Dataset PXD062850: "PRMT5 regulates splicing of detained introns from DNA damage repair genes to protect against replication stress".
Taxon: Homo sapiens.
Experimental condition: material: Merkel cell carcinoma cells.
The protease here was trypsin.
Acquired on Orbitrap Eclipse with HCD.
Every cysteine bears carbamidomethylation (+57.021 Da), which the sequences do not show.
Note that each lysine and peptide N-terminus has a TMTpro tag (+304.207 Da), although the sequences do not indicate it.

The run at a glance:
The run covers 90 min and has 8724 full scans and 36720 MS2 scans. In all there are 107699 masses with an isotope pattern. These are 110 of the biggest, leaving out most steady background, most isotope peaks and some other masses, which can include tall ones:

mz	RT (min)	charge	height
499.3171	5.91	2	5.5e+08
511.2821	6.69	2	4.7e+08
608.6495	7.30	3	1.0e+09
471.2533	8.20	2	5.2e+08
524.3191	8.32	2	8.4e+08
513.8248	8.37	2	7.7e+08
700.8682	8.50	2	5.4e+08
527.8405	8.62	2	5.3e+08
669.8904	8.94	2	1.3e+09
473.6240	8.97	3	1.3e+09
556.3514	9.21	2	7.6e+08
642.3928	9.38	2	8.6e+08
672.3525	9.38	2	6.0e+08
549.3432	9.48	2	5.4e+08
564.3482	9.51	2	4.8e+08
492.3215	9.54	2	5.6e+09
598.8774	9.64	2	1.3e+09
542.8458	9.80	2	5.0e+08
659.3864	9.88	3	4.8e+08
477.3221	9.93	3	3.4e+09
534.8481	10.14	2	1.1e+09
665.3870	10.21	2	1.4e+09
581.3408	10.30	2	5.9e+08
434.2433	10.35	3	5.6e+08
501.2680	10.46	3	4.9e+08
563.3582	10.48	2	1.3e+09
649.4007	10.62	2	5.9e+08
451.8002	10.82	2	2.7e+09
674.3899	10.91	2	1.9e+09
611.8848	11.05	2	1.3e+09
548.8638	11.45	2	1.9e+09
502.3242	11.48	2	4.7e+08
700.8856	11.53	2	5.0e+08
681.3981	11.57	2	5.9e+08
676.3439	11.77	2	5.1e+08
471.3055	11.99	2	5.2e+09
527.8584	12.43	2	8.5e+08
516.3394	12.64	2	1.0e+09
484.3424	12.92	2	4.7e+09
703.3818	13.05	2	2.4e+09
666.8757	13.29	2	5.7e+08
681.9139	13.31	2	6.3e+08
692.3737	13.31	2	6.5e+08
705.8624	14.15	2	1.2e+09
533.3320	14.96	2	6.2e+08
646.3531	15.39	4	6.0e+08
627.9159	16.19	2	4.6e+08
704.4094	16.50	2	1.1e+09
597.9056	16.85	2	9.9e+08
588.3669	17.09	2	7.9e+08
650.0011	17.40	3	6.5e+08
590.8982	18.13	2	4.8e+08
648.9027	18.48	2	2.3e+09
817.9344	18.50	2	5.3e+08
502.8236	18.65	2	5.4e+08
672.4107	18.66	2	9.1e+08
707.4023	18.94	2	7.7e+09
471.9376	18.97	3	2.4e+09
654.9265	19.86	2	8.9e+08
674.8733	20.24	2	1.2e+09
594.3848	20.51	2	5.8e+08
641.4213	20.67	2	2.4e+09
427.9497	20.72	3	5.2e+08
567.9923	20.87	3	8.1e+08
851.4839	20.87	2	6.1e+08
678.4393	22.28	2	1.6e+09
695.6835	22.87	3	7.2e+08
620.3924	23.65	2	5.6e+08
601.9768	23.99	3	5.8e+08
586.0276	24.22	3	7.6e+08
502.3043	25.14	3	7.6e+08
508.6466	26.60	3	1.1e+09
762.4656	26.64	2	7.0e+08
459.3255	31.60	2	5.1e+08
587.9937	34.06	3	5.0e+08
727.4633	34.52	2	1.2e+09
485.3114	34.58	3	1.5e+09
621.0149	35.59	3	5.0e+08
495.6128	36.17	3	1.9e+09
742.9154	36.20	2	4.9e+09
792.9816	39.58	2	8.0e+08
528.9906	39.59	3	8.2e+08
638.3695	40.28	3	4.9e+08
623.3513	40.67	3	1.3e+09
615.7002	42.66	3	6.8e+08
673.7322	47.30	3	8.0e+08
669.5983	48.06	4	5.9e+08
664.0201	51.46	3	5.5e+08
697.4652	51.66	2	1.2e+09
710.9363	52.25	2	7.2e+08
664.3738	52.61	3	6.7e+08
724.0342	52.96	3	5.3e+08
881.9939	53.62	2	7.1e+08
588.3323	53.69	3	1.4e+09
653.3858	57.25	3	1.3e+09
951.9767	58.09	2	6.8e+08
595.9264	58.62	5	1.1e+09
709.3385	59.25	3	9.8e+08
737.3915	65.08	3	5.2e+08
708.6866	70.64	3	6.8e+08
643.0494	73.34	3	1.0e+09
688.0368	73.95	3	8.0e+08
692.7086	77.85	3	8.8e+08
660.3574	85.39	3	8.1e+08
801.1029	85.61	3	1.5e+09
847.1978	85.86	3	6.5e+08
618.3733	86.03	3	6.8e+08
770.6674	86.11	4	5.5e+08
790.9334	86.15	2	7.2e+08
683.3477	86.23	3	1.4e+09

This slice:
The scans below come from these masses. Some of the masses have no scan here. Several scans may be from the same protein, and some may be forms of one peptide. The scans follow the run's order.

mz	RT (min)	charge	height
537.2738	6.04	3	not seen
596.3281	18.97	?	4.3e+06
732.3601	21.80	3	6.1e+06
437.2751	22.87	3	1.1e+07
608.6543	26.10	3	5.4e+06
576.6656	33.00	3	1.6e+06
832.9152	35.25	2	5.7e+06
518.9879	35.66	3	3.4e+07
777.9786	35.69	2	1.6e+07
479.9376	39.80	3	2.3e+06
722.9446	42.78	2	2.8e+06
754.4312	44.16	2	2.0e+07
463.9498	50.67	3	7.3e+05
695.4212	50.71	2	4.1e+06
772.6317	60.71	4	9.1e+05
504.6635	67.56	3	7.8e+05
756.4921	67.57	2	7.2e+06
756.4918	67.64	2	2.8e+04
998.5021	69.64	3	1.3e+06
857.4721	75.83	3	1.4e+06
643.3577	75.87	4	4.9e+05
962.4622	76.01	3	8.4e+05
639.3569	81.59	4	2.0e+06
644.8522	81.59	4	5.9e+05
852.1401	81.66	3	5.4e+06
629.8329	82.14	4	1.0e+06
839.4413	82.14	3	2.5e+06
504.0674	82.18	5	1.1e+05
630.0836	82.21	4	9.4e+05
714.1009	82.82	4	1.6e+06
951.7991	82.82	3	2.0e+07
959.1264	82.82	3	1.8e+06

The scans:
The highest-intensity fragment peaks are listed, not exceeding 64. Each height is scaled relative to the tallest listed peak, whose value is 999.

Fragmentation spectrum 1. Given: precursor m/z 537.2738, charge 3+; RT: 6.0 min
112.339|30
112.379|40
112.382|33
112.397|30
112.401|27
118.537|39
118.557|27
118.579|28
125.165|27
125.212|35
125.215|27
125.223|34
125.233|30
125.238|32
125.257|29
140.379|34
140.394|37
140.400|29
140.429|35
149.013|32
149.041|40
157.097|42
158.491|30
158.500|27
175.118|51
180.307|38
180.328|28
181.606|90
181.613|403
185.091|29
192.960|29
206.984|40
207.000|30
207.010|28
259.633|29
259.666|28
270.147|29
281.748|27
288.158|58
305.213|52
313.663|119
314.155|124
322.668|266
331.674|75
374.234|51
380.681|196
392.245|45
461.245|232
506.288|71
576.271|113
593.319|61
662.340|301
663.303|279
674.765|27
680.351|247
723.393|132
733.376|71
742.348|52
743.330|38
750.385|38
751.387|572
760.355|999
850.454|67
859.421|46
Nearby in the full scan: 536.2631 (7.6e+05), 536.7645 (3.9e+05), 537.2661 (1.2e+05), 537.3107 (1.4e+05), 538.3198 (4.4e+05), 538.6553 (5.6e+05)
Interpreted peaks:
ion	m/z
y(1)	175.12
y(4)	461.25
y(5)	576.27
y(6)	663.30
y(7)	760.36
y(7)²⁺	380.68
y(8)	859.42
b(1)	392.25
b(2)	506.29
b(3)	593.32
b(4)	680.35
b(5)	751.39
b(6)	850.45
y(7)-H2O	742.35
y(7)-NH3	743.33
b(4)-H2O	662.34
b(5)-H2O	733.38
a(5)	723.39
PS-CO internal	157.10
PS internal	185.09
whole tag	305.21
Top hit: SNSSAVPSDSQAR
Reliability: 99%
Could also be: none close

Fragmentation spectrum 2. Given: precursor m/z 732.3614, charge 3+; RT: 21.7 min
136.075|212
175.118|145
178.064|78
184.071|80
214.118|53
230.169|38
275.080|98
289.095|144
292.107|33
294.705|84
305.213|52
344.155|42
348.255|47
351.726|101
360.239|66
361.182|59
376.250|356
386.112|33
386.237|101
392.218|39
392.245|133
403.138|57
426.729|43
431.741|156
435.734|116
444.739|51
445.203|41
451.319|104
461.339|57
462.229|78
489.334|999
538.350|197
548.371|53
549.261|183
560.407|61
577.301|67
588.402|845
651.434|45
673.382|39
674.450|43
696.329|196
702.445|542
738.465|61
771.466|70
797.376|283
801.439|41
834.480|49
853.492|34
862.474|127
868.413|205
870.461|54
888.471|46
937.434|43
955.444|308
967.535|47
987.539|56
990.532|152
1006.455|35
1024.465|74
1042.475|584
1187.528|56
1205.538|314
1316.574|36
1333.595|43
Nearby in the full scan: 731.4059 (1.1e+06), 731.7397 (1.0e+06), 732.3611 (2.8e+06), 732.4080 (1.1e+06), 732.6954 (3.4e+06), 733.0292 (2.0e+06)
Interpreted peaks:
ion	m/z
y(1)	175.12
y(3)	361.18
y(4)	462.23
y(5)	549.26
y(6)	696.33
y(7)	797.38
y(8)	868.41
y(9)	955.44
y(10)	1042.48
y(11)	1205.54
y(12)	1333.60
b(1)	376.25
b(2)	489.33
b(3)	588.40
b(4)	702.45
b(5)	862.47
b(6)	990.53
y(3)-NH3	344.16
y(4)-NH3	445.20
y(9)-H2O	937.43
y(10)-H2O	1024.47
y(11)-H2O	1187.53
y(12)-NH3	1316.57
a(1)	348.26
a(2)	461.34
a(3)	560.41
a(4)	674.45
a(5)	834.48
VN internal	214.12
NC internal	275.08
CQ internal	289.10
NCQ internal	403.14
immonium Y	136.08
whole tag	305.21
Top hit: ALVNCQYSSATFSTGER
Reliability: 99%
Could also be: none close

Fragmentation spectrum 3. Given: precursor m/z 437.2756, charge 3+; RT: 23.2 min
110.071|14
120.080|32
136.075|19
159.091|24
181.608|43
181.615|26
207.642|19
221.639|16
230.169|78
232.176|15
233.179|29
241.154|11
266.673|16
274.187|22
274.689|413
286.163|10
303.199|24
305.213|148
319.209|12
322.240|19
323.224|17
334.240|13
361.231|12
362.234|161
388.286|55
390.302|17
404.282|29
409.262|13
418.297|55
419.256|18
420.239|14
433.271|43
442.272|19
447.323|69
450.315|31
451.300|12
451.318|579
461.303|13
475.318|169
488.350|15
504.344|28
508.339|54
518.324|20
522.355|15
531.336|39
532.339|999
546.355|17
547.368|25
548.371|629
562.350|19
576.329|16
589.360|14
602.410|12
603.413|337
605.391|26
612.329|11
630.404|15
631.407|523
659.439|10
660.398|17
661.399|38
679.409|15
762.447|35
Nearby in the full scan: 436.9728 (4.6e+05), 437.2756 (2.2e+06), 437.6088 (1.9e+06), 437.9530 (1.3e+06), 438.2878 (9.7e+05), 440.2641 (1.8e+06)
Interpreted peaks:
ion	m/z
y(1)	451.32
y(2)	548.37
y(2)²⁺	274.69
y(3)	679.41
b(1)	362.23
b(2)	475.32
b(3)	532.34
b(4)	631.41
b(5)	762.45
y(3)-H2O	661.40
a(1)	334.24
a(2)	447.32
a(3)	504.34
a(4)	603.41
whole tag	305.21
Top hit: GIGVMPK
Reliability: 90%
Could also be: GLGVMPK (5%)

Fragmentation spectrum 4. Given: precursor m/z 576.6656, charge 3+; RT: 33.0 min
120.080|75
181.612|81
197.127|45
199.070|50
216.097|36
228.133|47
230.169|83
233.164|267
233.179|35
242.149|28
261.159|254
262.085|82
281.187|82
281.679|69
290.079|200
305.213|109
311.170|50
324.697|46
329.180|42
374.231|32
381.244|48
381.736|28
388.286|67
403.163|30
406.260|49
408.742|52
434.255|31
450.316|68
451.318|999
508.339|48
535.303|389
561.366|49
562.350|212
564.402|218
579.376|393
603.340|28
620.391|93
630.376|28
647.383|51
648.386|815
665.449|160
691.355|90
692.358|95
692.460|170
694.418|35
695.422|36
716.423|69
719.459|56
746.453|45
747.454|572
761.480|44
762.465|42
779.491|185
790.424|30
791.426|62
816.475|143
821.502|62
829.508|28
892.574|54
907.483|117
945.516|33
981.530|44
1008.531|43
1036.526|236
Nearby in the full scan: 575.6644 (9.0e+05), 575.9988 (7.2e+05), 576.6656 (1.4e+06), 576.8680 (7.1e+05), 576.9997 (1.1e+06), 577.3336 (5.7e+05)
Interpreted peaks:
ion	m/z
y(1)	451.32
y(2)	579.38
y(3)	692.46
y(4)	821.50
y(5)	981.53
b(1)	406.26
b(2)	535.30
b(3)	648.39
b(4)	747.45
b(5)	907.48
b(6)	1036.53
y(2)-H2O	561.37
y(2)-NH3	562.35
y(2)-NH3²⁺	281.68
b(3)-H2O	630.38
a(3)	620.39
a(4)	719.46
a(6)	1008.53
LQ internal	242.15
CE-CO internal	262.09
CE internal	290.08
CEL internal	403.16
whole tag	305.21
Top hit: TELVCELQK
Reliability: 99%
Could also be: none close

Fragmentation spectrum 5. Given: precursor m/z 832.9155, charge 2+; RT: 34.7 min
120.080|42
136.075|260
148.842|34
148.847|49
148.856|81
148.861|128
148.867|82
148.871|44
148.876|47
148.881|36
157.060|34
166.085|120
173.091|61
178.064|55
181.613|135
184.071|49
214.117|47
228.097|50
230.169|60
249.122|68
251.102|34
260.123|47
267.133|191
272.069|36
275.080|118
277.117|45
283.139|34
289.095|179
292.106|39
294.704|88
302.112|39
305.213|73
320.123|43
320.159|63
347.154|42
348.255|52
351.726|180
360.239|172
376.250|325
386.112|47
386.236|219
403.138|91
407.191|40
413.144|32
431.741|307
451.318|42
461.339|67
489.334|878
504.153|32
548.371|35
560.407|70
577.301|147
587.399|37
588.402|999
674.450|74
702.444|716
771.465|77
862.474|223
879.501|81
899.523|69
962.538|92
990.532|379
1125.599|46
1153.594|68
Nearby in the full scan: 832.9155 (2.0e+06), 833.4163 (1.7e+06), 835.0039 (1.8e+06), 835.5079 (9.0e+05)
Against scan 2, this peptide measures about 530.25 Da lighter. Shared peaks include that scan's b(1), b(2), b(3), b(4), b(5) and b(6). Shifted by that mass: that scan's y(6) to 166.09 (y(1) here), y(7) to 267.13 (y(2) here).
Interpreted peaks:
ion	m/z
y(1)	166.09
y(2)	267.13
b(1)	376.25
b(2)	489.33
b(3)	588.40
b(4)	702.44
b(5)	862.47
b(6)	990.53
b(7)	1153.59
y(2)-H2O	249.12
y(3)-H2O	320.16
y(4)-H2O	407.19
a(1)	348.26
a(2)	461.34
a(3)	560.41
a(4)	674.45
a(6)	962.54
a(7)	1125.60
AT internal	173.09
VN internal	214.12
YS internal	251.10
SAT internal	260.12
NC internal	275.08
CQ internal	289.10
SSAT internal	347.15
NCQ internal	403.14
immonium F	120.08
immonium Y	136.08
whole tag	305.21
Top hit: ALVNCQYSSATF
Reliability: 99%
Could also be: none close

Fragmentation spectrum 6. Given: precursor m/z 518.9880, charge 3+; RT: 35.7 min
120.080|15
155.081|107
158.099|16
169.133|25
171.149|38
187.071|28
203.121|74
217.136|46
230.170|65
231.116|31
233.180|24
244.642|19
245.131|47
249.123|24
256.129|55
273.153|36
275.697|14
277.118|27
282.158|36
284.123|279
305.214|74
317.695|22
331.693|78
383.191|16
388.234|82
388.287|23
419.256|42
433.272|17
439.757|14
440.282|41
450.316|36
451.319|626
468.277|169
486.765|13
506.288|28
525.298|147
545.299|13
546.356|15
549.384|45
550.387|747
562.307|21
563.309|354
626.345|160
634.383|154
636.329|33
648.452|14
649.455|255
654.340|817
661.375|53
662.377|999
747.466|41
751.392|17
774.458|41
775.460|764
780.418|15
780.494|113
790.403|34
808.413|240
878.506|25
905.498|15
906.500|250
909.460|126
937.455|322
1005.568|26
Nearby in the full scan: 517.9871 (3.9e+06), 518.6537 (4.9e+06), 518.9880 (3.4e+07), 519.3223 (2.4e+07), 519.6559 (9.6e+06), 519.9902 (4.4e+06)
Interpreted peaks:
ion	m/z
y(1)	451.32
y(2)	550.39
y(2)²⁺	275.70
y(3)	649.46
y(4)	780.49
b(1)	419.26
b(2)	506.29
b(3)	563.31
b(4)	662.38
b(5)	775.46
b(6)	906.50
b(7)	1005.57
b(3)-H2O	545.30
a(4)	634.38
a(5)	747.47
a(6)	878.51
MV-CO internal	203.12
LM-CO internal	217.14
MV internal	231.12
LM internal	245.13
whole tag	305.21
Top hit: NSGVLMVVK
Reliability: 99%
Could also be: none close

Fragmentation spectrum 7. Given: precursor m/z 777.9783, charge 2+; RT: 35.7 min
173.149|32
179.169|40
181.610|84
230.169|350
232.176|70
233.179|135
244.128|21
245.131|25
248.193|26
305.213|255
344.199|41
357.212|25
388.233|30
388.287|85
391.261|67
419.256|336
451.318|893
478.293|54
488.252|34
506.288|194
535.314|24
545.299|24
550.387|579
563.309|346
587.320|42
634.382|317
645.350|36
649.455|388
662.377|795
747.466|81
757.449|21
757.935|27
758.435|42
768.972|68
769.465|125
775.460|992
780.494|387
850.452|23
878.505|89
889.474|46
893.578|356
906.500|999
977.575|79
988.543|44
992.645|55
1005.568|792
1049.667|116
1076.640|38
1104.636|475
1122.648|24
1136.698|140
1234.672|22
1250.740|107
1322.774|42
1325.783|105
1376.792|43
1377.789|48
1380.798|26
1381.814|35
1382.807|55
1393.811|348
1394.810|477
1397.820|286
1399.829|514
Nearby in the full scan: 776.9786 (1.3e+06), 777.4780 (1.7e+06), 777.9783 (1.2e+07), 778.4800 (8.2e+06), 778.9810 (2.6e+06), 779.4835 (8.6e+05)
Same neutral mass as scan 6, in a different charge state and at about the same time. The peaks in common include scan 6's b(4), b(5), b(6), b(7), y(1), y(2), y(3) and y(4).
Interpreted peaks:
ion	m/z
y(1)	451.32
y(2)	550.39
y(3)	649.46
y(4)	780.49
y(5)	893.58
y(6)	992.65
y(7)	1049.67
y(8)	1136.70
b(1)	419.26
b(2)	506.29
b(3)	563.31
b(4)	662.38
b(5)	775.46
b(6)	906.50
b(7)	1005.57
b(8)	1104.64
b(3)-H2O	545.30
b(4)-NH3	645.35
b(5)-H2O	757.45
b(5)-NH3	758.44
b(6)-NH3	889.47
b(7)-NH3	988.54
a(1)	391.26
a(2)	478.29
a(3)	535.31
a(4)	634.38
a(5)	747.47
a(6)	878.51
a(7)	977.58
a(8)	1076.64
parent-H2O²⁺	768.97
parent-NH3²⁺	769.47
SGV internal	244.13
LM internal	245.13
VLM internal	344.20
SGVL internal	357.21
whole tag	305.21
Top hit: NSGVLMVVK
Reliability: 99%
Could also be: none close

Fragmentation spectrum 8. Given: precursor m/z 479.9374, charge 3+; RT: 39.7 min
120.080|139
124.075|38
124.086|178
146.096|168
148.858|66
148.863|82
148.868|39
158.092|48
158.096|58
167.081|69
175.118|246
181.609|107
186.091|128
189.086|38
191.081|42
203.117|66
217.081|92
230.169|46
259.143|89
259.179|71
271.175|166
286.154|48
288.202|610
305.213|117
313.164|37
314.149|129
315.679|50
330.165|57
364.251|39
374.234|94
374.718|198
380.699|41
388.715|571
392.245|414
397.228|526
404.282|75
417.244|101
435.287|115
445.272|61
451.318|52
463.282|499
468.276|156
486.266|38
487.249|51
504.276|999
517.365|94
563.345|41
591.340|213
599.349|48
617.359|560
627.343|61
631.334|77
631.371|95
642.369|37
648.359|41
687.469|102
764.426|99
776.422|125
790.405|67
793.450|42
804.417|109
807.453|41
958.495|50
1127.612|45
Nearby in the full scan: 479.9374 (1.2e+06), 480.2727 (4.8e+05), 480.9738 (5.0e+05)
Interpreted peaks:
ion	m/z
y(1)	175.12
y(2)	288.20
y(3)	417.24
y(4)	504.28
y(5)	617.36
y(6)	764.43
b(1)	392.25
b(2)	463.28
b(3)	591.34
y(1)-NH3	158.09
y(2)-NH3	271.18
y(4)-H2O	486.27
y(4)-NH3	487.25
y(5)-H2O	599.35
y(8)-NH3	958.50
b(2)-H2O	445.27
b(5)-NH3	804.42
a(1)	364.25
a(2)	435.29
a(3)	563.35
SE-CO internal	189.09
SE internal	217.08
LSE internal	330.17
immonium F	120.08
whole tag	305.21
Top hit: SAQT[Dehydrated]FLSEIR
Reliability: 90%
Could also be: none close

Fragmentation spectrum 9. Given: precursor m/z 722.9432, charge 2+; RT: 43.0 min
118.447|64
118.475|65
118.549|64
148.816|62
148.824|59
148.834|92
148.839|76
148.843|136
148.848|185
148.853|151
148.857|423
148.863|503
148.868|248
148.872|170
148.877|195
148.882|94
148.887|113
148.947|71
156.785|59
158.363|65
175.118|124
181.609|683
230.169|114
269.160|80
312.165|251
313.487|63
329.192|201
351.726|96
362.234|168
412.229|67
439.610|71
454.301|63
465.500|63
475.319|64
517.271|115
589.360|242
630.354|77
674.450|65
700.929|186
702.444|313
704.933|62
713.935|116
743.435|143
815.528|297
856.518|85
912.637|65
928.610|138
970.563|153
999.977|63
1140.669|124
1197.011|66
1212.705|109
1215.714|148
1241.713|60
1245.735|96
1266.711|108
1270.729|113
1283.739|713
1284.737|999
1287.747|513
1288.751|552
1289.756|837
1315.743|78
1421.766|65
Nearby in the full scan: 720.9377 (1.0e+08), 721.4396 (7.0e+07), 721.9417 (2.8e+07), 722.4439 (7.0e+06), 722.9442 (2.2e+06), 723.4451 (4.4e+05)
Interpreted peaks:
ion	m/z
y(1)	175.12
y(3)	329.19
y(5)	517.27
y(6)	630.35
y(7)	743.44
y(8)	856.52
y(9)	970.56
b(1)	362.23
b(2)	475.32
b(3)	589.36
b(4)	702.44
b(5)	815.53
b(6)	928.61
y(3)-NH3	312.17
y(4)-H2O	412.23
a(4)	674.45
parent-H2O²⁺	713.94
INIL internal	454.30
Top hit: GINILISTPGR
Reliability: 99%
Could also be: none close

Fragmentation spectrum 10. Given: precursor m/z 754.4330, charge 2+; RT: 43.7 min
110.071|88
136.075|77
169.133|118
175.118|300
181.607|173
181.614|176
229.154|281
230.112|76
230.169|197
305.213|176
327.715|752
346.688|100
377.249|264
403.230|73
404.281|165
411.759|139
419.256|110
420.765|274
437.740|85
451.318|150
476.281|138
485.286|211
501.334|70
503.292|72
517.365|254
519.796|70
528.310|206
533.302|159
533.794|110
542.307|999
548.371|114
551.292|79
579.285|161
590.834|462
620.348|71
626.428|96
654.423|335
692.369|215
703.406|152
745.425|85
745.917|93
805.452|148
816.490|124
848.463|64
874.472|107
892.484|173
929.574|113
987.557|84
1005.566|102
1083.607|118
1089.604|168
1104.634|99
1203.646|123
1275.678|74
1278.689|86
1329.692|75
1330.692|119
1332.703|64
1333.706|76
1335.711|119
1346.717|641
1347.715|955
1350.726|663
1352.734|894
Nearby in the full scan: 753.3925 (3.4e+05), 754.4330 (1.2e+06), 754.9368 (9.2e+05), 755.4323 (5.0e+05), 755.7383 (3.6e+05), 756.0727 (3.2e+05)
Interpreted peaks:
ion	m/z
y(1)	175.12
y(4)	503.29
y(6)	703.41
y(7)	816.49
y(8)	929.57
y(9)	1089.60
b(1)	419.26
b(2)	579.29
b(3)	692.37
b(4)	805.45
b(5)	892.48
b(6)	1005.57
b(7)	1104.63
y(4)-H2O	485.29
b(5)-H2O	874.47
b(6)-H2O	987.56
a(2)	551.29
parent-H2O²⁺	745.43
parent-NH3²⁺	745.92
whole tag	305.21
Top hit: NCIISLVTQR
Reliability: 99%
Could also be: none close

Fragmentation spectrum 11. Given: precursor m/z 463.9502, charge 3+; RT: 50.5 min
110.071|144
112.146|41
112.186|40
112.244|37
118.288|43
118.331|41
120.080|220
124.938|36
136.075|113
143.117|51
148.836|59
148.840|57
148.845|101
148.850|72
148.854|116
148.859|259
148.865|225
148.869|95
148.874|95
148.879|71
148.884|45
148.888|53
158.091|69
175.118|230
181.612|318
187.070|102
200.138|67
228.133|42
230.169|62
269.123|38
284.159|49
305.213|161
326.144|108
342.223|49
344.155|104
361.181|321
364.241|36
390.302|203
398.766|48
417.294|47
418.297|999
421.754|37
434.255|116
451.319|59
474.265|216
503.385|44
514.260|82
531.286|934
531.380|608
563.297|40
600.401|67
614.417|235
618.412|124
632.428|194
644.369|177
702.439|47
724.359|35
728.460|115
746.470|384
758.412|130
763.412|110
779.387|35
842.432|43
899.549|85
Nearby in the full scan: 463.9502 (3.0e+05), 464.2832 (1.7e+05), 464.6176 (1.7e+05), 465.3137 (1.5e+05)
Interpreted peaks:
ion	m/z
y(1)	175.12
y(3)	361.18
y(4)	474.27
y(5)	531.29
y(6)	644.37
y(7)	758.41
b(1)	418.30
b(2)	531.38
b(3)	632.43
b(4)	746.47
y(1)-NH3	158.09
y(3)-NH3	344.16
y(5)-NH3	514.26
y(8)-NH3	842.43
b(3)-H2O	614.42
b(4)-H2O	728.46
b(6)-NH3	899.55
a(1)	390.30
a(2)	503.39
GE internal	187.07
NL-CO internal	200.14
NL internal	228.13
whole tag	305.21
Top hit: LLTNLGLGER
Reliability: 99%
Could also be: none close

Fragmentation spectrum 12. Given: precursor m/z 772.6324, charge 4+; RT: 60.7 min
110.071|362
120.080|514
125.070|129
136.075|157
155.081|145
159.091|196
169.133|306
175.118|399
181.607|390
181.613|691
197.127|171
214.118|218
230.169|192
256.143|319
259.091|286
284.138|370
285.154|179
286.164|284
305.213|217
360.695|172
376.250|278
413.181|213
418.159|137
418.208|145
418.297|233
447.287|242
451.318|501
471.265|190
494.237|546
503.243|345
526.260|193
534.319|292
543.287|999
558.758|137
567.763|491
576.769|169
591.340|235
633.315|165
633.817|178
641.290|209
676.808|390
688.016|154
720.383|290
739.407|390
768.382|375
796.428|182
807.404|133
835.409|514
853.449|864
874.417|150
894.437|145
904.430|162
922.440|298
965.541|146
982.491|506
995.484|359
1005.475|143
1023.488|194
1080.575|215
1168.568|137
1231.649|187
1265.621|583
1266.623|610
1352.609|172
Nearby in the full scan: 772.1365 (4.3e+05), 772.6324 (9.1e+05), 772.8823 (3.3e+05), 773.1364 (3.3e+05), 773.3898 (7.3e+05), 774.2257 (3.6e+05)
Interpreted peaks:
ion	m/z
y(1)	175.12
y(5)	543.29
y(7)	739.41
y(8)	796.43
y(9)	853.45
y(10)	982.49
y(11)	1168.57
y(12)	1265.62
y(12)²⁺	633.32
b(1)	376.25
b(2)	447.29
b(3)	534.32
b(4)	591.34
b(5)	720.38
b(6)	835.41
b(7)	922.44
b(8)	1023.49
b(11)	1352.61
y(5)-NH3	526.26
b(7)-H2O	904.43
b(8)-H2O	1005.48
AAA internal	214.12
AAAA internal	285.15
PWE internal	413.18
immonium W	159.09
whole tag	305.21
y(12)²⁺+i	633.82
y(12)+i	1266.62
Top hit: AASGEDSTEEALAAAAAPWEGGPVPGVDR picked at isotope +2
Reliability: 99%
Could also be: none close

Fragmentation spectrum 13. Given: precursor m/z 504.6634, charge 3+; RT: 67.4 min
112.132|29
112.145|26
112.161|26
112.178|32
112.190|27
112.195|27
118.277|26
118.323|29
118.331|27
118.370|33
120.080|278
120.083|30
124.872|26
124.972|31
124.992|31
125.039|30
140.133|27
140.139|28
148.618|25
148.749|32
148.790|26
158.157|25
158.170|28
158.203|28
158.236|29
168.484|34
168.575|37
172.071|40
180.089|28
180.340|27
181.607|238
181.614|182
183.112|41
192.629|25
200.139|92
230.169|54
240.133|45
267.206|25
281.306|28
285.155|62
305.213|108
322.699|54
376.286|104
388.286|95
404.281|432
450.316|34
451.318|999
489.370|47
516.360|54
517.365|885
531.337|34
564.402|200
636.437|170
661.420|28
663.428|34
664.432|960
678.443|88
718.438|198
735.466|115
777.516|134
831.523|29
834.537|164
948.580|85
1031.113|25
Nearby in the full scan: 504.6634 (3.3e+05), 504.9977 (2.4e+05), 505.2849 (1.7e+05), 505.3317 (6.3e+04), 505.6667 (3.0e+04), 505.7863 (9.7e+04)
Interpreted peaks:
ion	m/z
y(1)	451.32
y(2)	564.40
y(3)	678.44
y(4)	735.47
b(1)	404.28
b(2)	517.37
b(3)	664.43
b(4)	777.52
b(5)	834.54
b(6)	948.58
y(3)-NH3	661.42
y(4)-NH3	718.44
y(5)-NH3	831.52
a(1)	376.29
a(2)	489.37
a(3)	636.44
GN internal	172.07
LGN internal	285.16
immonium F	120.08
whole tag	305.21
Top hit: VLFLGNLK
Reliability: 99%
Could also be: none close

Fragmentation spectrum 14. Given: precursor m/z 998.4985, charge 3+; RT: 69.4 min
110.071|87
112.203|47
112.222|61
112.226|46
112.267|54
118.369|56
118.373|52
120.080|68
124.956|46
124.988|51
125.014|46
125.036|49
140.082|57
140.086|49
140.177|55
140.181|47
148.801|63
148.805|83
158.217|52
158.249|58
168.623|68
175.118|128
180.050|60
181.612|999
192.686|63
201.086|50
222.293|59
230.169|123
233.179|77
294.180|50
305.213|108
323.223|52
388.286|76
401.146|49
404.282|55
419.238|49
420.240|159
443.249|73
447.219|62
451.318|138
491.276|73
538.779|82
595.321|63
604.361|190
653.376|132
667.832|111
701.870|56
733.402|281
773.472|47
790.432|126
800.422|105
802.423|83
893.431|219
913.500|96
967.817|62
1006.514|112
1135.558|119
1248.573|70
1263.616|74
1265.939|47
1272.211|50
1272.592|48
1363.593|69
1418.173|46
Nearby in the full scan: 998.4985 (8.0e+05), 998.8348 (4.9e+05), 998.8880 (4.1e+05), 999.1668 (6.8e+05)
Interpreted peaks:
ion	m/z
y(1)	451.32
y(3)	653.38
y(4)	790.43
b(1)	420.24
b(2)	491.28
b(3)	604.36
b(4)	733.40
b(5)	893.43
b(6)	1006.51
b(7)	1135.56
b(8)	1263.62
immonium H	110.07
whole tag	305.21
Top hit: DALECLEQAEEIIQQEHSDK
Reliability: 99%
Could also be: none close

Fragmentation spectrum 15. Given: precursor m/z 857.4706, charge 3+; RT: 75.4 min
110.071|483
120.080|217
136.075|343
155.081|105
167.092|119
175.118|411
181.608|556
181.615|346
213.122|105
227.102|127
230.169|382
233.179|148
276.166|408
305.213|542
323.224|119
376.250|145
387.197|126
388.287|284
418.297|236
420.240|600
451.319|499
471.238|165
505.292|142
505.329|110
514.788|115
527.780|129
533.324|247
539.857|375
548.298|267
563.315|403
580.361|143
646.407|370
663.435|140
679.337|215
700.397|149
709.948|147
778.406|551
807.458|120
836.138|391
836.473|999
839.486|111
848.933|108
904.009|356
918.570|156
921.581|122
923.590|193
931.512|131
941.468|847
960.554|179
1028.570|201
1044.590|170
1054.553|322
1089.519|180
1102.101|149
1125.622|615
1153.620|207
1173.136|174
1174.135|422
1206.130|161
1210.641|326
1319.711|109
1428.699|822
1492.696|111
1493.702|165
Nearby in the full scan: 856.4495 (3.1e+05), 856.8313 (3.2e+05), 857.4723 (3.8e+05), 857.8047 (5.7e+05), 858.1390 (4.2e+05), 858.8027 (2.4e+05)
Interpreted peaks:
ion	m/z
y(1)	175.12
y(2)	276.17
y(12)	1492.70
b(1)	420.24
b(2)	533.32
b(3)	646.41
b(4)²⁺	539.86
b(9)²⁺	839.49
b(10)²⁺	904.01
b(11)²⁺	960.55
y(3)-H2O	387.20
y(6)-CH4SO	700.40
y(9)-CH4SO	1089.52
y(12)-CH4SO	1428.70
a(2)	505.33
parent-CH4SO³⁺	836.14
whole tag	305.21
parent-CH4SO³⁺+i	836.47
y(12)+i	1493.70
Top hit: DILKPEIMEEIVM[Oxidation]ETR
Reliability: 98%
Could also be: none close

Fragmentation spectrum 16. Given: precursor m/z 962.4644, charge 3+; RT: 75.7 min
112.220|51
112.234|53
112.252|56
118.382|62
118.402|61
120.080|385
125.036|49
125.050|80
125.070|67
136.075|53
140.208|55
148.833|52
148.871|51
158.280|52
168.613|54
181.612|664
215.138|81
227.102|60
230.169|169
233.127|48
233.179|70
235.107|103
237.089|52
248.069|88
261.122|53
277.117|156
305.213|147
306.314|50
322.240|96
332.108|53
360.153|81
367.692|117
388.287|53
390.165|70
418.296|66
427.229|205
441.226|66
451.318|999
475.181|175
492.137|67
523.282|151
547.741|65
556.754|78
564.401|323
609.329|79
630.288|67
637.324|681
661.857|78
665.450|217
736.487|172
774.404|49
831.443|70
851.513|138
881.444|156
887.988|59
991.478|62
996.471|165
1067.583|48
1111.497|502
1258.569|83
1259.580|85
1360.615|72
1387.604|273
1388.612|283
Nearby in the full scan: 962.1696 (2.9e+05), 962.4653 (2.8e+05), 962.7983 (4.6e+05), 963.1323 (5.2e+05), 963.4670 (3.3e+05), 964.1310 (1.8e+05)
Interpreted peaks:
ion	m/z
y(1)	451.32
y(2)	564.40
y(3)	665.45
y(4)	736.49
y(5)	851.51
y(7)	1067.58
b(1)	523.28
b(2)	637.32
b(4)	881.44
b(5)	996.47
b(6)	1111.50
b(7)	1258.57
b(8)	1387.60
a(2)	609.33
TI internal	215.14
SC internal	248.07
FE internal	277.12
SED internal	332.11
PFD internal	360.15
PFDD internal	475.18
CSED internal	492.14
immonium F	120.08
whole tag	305.21
b(7)+i	1259.58
b(8)+i	1388.61
Top hit: W[Dioxidation]NPFDDFEIASCSEDATIK
Reliability: 90%
Could also be: none close

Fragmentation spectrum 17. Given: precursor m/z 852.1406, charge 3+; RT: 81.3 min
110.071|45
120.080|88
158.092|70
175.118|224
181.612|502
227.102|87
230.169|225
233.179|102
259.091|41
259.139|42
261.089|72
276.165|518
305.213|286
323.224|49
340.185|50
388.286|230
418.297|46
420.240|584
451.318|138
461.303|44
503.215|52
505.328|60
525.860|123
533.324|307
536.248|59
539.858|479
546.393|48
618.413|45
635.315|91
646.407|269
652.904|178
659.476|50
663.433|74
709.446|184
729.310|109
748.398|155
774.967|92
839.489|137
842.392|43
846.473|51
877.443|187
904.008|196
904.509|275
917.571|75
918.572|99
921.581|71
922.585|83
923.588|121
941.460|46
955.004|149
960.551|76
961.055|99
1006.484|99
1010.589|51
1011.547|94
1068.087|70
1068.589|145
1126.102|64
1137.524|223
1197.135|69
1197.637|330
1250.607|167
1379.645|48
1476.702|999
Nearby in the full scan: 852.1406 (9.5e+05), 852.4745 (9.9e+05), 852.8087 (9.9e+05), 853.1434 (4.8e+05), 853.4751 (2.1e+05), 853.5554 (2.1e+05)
Relative to scan 15, this peptide measures about 15.99 Da lighter. Recurring here: scan 15's b(2), b(3), b(4)²⁺, b(9)²⁺, b(10)²⁺, b(11)²⁺, y(1) and y(2). Moved by the same mass: scan 15's y(12) to 1476.70.
Interpreted peaks:
ion	m/z
y(1)	175.12
y(2)	276.17
y(4)	536.25
y(5)	635.32
y(6)	748.40
y(7)	877.44
y(8)	1006.48
y(9)	1137.52
y(10)	1250.61
y(11)	1379.65
y(12)	1476.70
y(13)²⁺	955.00
y(14)²⁺	1011.55
y(15)²⁺	1068.09
b(1)	420.24
b(2)	533.32
b(3)	646.41
b(4)²⁺	539.86
b(6)²⁺	652.90
b(7)²⁺	709.45
b(8)²⁺	774.97
b(9)²⁺	839.49
b(10)²⁺	904.01
b(11)²⁺	960.55
y(1)-NH3	158.09
y(2)-NH3	259.14
a(2)	505.33
a(3)	618.41
PE internal	227.10
EE internal	259.09
ME internal	261.09
PEI internal	340.19
EIME internal	503.22
LK internal	546.39
ILK internal	659.48
PEIMEE internal	729.31
whole tag	305.21
b(10)²⁺+i	904.51
b(11)²⁺+i	961.06
y(15)²⁺+i	1068.59
Top hit: DILKPEIMEEIVMETR
Reliability: 99%
Could also be: none close

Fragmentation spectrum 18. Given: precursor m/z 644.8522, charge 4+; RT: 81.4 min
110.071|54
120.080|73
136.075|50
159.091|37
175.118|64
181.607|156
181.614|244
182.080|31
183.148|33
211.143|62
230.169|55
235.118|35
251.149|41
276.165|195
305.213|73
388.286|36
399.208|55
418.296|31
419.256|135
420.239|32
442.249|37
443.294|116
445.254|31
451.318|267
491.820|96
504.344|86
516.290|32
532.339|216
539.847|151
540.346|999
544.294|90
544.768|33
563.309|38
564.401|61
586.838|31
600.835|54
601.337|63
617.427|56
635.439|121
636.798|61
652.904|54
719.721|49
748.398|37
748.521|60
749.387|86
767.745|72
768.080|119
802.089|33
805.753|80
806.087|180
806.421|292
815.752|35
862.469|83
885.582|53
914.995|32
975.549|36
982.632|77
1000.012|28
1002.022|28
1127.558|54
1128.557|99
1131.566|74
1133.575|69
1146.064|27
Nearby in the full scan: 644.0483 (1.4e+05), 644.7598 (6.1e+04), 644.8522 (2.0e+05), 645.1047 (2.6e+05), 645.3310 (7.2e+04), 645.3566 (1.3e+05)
Interpreted peaks:
ion	m/z
y(1)	175.12
y(2)	276.17
y(6)	748.40
y(10)²⁺	636.80
y(15)³⁺	719.72
b(1)	420.24
b(6)²⁺	652.90
b(10)²⁺	915.00
whole tag	305.21
Top hit: DILKPEIMEEIVMETR + a sodium ion in place of a proton (+21.982 Da) (site open)
Reliability: 40%
Could also be: none close

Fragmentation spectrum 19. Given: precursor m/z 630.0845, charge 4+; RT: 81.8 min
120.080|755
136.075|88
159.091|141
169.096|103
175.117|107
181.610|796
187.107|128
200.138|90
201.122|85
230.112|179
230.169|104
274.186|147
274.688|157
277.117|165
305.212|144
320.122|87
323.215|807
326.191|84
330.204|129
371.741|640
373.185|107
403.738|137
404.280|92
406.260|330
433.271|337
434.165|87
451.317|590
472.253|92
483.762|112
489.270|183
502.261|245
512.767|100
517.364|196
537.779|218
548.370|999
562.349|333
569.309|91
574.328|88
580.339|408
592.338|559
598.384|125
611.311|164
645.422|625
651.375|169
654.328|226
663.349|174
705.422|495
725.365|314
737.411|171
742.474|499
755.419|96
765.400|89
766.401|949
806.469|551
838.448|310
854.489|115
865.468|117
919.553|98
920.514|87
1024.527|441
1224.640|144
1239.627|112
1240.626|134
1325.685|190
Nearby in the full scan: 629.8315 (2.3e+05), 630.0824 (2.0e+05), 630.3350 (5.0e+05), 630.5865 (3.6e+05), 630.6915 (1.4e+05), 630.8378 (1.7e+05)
Interpreted peaks:
ion	m/z
y(1)	451.32
y(2)	548.37
y(2)²⁺	274.69
y(3)	645.42
y(3)²⁺	323.22
y(4)	742.47
y(4)²⁺	371.74
b(1)	406.26
b(2)	592.34
b(3)	705.42
b(4)	806.47
b(5)	920.51
b(8)	1239.63
b(2)-H2O	574.33
FE internal	277.12
GFD internal	320.12
NGFD internal	434.17
immonium F	120.08
immonium W	159.09
whole tag	305.21
b(8)+i	1240.63
Top hit: TWLTNGFDVFECPPPK picked at isotope +1
Reliability: 99%
Could also be: none close

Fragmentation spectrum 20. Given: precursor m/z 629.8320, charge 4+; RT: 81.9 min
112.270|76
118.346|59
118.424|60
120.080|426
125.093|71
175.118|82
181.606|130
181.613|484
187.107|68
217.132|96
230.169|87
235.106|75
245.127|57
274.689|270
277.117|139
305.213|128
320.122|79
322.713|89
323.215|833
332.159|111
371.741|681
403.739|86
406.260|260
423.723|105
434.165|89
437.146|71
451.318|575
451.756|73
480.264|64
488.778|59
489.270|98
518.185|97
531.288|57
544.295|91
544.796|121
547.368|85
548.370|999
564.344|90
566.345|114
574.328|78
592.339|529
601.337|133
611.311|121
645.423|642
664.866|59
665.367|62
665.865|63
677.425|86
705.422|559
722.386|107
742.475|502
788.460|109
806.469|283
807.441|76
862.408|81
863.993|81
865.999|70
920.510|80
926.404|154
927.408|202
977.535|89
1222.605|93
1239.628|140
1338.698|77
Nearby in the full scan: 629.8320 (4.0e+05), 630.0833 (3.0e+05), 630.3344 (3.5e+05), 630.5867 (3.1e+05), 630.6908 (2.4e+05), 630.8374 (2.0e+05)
Interpreted peaks:
ion	m/z
y(1)	451.32
y(2)	548.37
y(2)²⁺	274.69
y(3)	645.42
y(3)²⁺	323.22
y(4)	742.48
y(4)²⁺	371.74
y(5)²⁺	451.76
b(1)	406.26
b(2)	592.34
b(3)	705.42
b(4)	806.47
b(5)	920.51
b(6)	977.54
b(8)	1239.63
b(9)	1338.70
b(2)-H2O	574.33
b(4)-H2O	788.46
b(8)-NH3	1222.61
a(2)	564.34
a(3)	677.43
FE internal	277.12
GFD internal	320.12
NGFD internal	434.17
FEC internal	437.15
immonium F	120.08
whole tag	305.21
Top hit: TWLTNGFDVFECPPPK
Reliability: 99%
Could also be: none close

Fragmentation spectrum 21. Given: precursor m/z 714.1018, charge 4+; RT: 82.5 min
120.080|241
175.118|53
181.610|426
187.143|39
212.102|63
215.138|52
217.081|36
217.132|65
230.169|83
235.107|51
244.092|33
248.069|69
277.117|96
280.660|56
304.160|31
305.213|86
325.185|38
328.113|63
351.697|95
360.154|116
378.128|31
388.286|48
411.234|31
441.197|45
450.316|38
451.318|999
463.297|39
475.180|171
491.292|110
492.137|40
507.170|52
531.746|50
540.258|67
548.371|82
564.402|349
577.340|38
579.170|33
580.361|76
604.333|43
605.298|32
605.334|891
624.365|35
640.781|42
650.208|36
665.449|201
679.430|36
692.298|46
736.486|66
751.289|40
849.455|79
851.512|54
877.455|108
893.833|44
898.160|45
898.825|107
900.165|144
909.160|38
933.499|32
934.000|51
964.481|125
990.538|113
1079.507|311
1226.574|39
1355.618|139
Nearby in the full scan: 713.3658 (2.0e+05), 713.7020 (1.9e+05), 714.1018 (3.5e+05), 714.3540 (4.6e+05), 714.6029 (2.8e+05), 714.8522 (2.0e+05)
Relative to scan 16, this peptide measures about 31.99 Da lighter. Shared peaks include scan 16's y(1), y(2), y(3), y(4) and y(5). Moved by the same mass: scan 16's b(1) to 491.29, b(2) to 605.33, b(4) to 849.46, b(5) to 964.48, b(6) to 1079.51.
Interpreted peaks:
ion	m/z
y(1)	451.32
y(2)	564.40
y(3)	665.45
y(4)	736.49
y(5)	851.51
b(1)	491.29
b(2)	605.33
b(4)	849.46
b(5)	964.48
b(6)	1079.51
b(7)	1226.57
b(8)	1355.62
a(1)	463.30
a(2)	577.34
TI-CO internal	187.14
NP internal	212.10
TI internal	215.14
SE internal	217.08
SC internal	248.07
FE internal	277.12
PFD internal	360.15
FDD internal	378.13
PFDD internal	475.18
CSED internal	492.14
DDFE internal	507.17
PFDDFE internal	751.29
immonium F	120.08
whole tag	305.21
Top hit: WNPFDDFEIASCSEDATIK
Reliability: 99%
Could also be: none close

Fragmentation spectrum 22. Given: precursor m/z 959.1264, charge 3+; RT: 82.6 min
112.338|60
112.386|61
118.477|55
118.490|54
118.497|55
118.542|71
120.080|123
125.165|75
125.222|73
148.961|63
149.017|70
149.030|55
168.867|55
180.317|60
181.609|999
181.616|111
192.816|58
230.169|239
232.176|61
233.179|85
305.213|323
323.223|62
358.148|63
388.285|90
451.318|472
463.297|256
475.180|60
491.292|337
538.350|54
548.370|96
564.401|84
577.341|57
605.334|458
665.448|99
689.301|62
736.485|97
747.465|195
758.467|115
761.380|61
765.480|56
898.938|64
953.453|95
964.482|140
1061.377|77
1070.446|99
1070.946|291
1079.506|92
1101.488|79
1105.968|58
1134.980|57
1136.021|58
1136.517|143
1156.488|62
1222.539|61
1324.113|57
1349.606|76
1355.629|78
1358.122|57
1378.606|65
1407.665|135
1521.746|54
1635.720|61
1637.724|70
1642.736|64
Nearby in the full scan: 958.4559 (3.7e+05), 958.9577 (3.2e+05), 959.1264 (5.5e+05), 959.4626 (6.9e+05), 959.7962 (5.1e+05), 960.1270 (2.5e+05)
Interpreted peaks: nothing assigned
Top hit: unassigned

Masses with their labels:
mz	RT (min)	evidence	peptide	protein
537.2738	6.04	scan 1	SNSSAVPSDSQAR	SSBP2
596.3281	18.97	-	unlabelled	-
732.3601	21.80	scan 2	ALVNCQYSSATFSTGER	EXOSC4
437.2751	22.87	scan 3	GIGVMPK	CORO2A (or a close relative)
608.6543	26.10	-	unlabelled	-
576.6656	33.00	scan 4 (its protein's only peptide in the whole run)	TELVCELQK	ATP13A2 (rests on one peptide)
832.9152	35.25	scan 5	ALVNCQYSSATF	EXOSC4
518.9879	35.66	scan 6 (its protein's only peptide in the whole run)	NSGVLMVVK	CMC1 (rests on one peptide)
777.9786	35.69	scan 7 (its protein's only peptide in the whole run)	NSGVLMVVK	CMC1 (rests on one peptide)
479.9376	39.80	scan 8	SAQT[Dehydrated]FLSEIR	SSBP2 (or a close relative)
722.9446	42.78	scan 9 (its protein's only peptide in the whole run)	GINILISTPGR	DDX31 (rests on one peptide)
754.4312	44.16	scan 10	NCIISLVTQR	EXOSC2
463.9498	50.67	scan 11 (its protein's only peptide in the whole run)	LLTNLGLGER	SLC39A10 (rests on one peptide)
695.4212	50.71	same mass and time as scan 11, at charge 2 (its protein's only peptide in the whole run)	LLTNLGLGER	SLC39A10 (rests on one peptide)
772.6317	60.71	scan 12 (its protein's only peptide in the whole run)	AASGEDSTEEALAAAAAPWEGGPVPGVDR picked at isotope +2	WASHC2A (rests on one peptide)
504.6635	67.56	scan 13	VLFLGNLK	CORO2A
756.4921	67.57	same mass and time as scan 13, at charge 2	VLFLGNLK	CORO2A
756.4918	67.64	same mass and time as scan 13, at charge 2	VLFLGNLK	CORO2A
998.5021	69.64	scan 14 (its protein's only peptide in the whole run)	DALECLEQAEEIIQQEHSDK	IFIT5 (rests on one peptide)
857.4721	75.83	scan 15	DILKPEIMEEIVM[Oxidation]ETR	EXOSC2
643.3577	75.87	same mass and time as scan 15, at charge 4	DILKPEIMEEIVM[Oxidation]ETR	EXOSC2
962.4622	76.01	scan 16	W[Dioxidation]NPFDDFEIASCSEDATIK	CORO2A
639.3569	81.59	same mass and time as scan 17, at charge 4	DILKPEIMEEIVMETR	EXOSC2
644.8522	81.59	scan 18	DILKPEIMEEIVMETR, carrying a sodium ion in place of a proton (+21.982 Da) at an undetermined site (only a guess)	EXOSC2, if the peptide is right
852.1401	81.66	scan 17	DILKPEIMEEIVMETR	EXOSC2
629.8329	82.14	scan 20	TWLTNGFDVFECPPPK	CORO2A
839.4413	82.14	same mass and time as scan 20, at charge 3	TWLTNGFDVFECPPPK	CORO2A
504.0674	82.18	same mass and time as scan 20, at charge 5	TWLTNGFDVFECPPPK	CORO2A
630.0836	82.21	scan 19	TWLTNGFDVFECPPPK picked at isotope +1	CORO2A
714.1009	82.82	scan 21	WNPFDDFEIASCSEDATIK	CORO2A
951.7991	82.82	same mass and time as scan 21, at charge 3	WNPFDDFEIASCSEDATIK	CORO2A
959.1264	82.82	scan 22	unlabelled	-

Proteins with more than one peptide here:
- Scans 1 and 8: 2 peptides of Single-stranded DNA-binding protein 2 (SSBP2, P81877). These scans cover residues 7-19 and 38-47 of its 361 residues. 1 of the peptides could also come from a close relative.
- Scans 2 and 5: 2 peptides of Exosome complex component RRP41 (EXOSC4, Q9NPD3). These scans cover residues 70-86 of its 245 residues.
- Scans 3, 13, 16, 19, 20 and 21: 4 peptides of Coronin-2A (CORO2A, Q92828). These scans cover residues 90-108, 228-235, 321-327 and 463-478 of its 525 residues. 1 of the peptides could also come from a close relative.
- Scans 10, 15 and 17: 2 peptides of Exosome complex component RRP4 (EXOSC2, Q13868). These scans cover residues 239-248 and 270-285 of its 293 residues. Scan 18 may belong here too.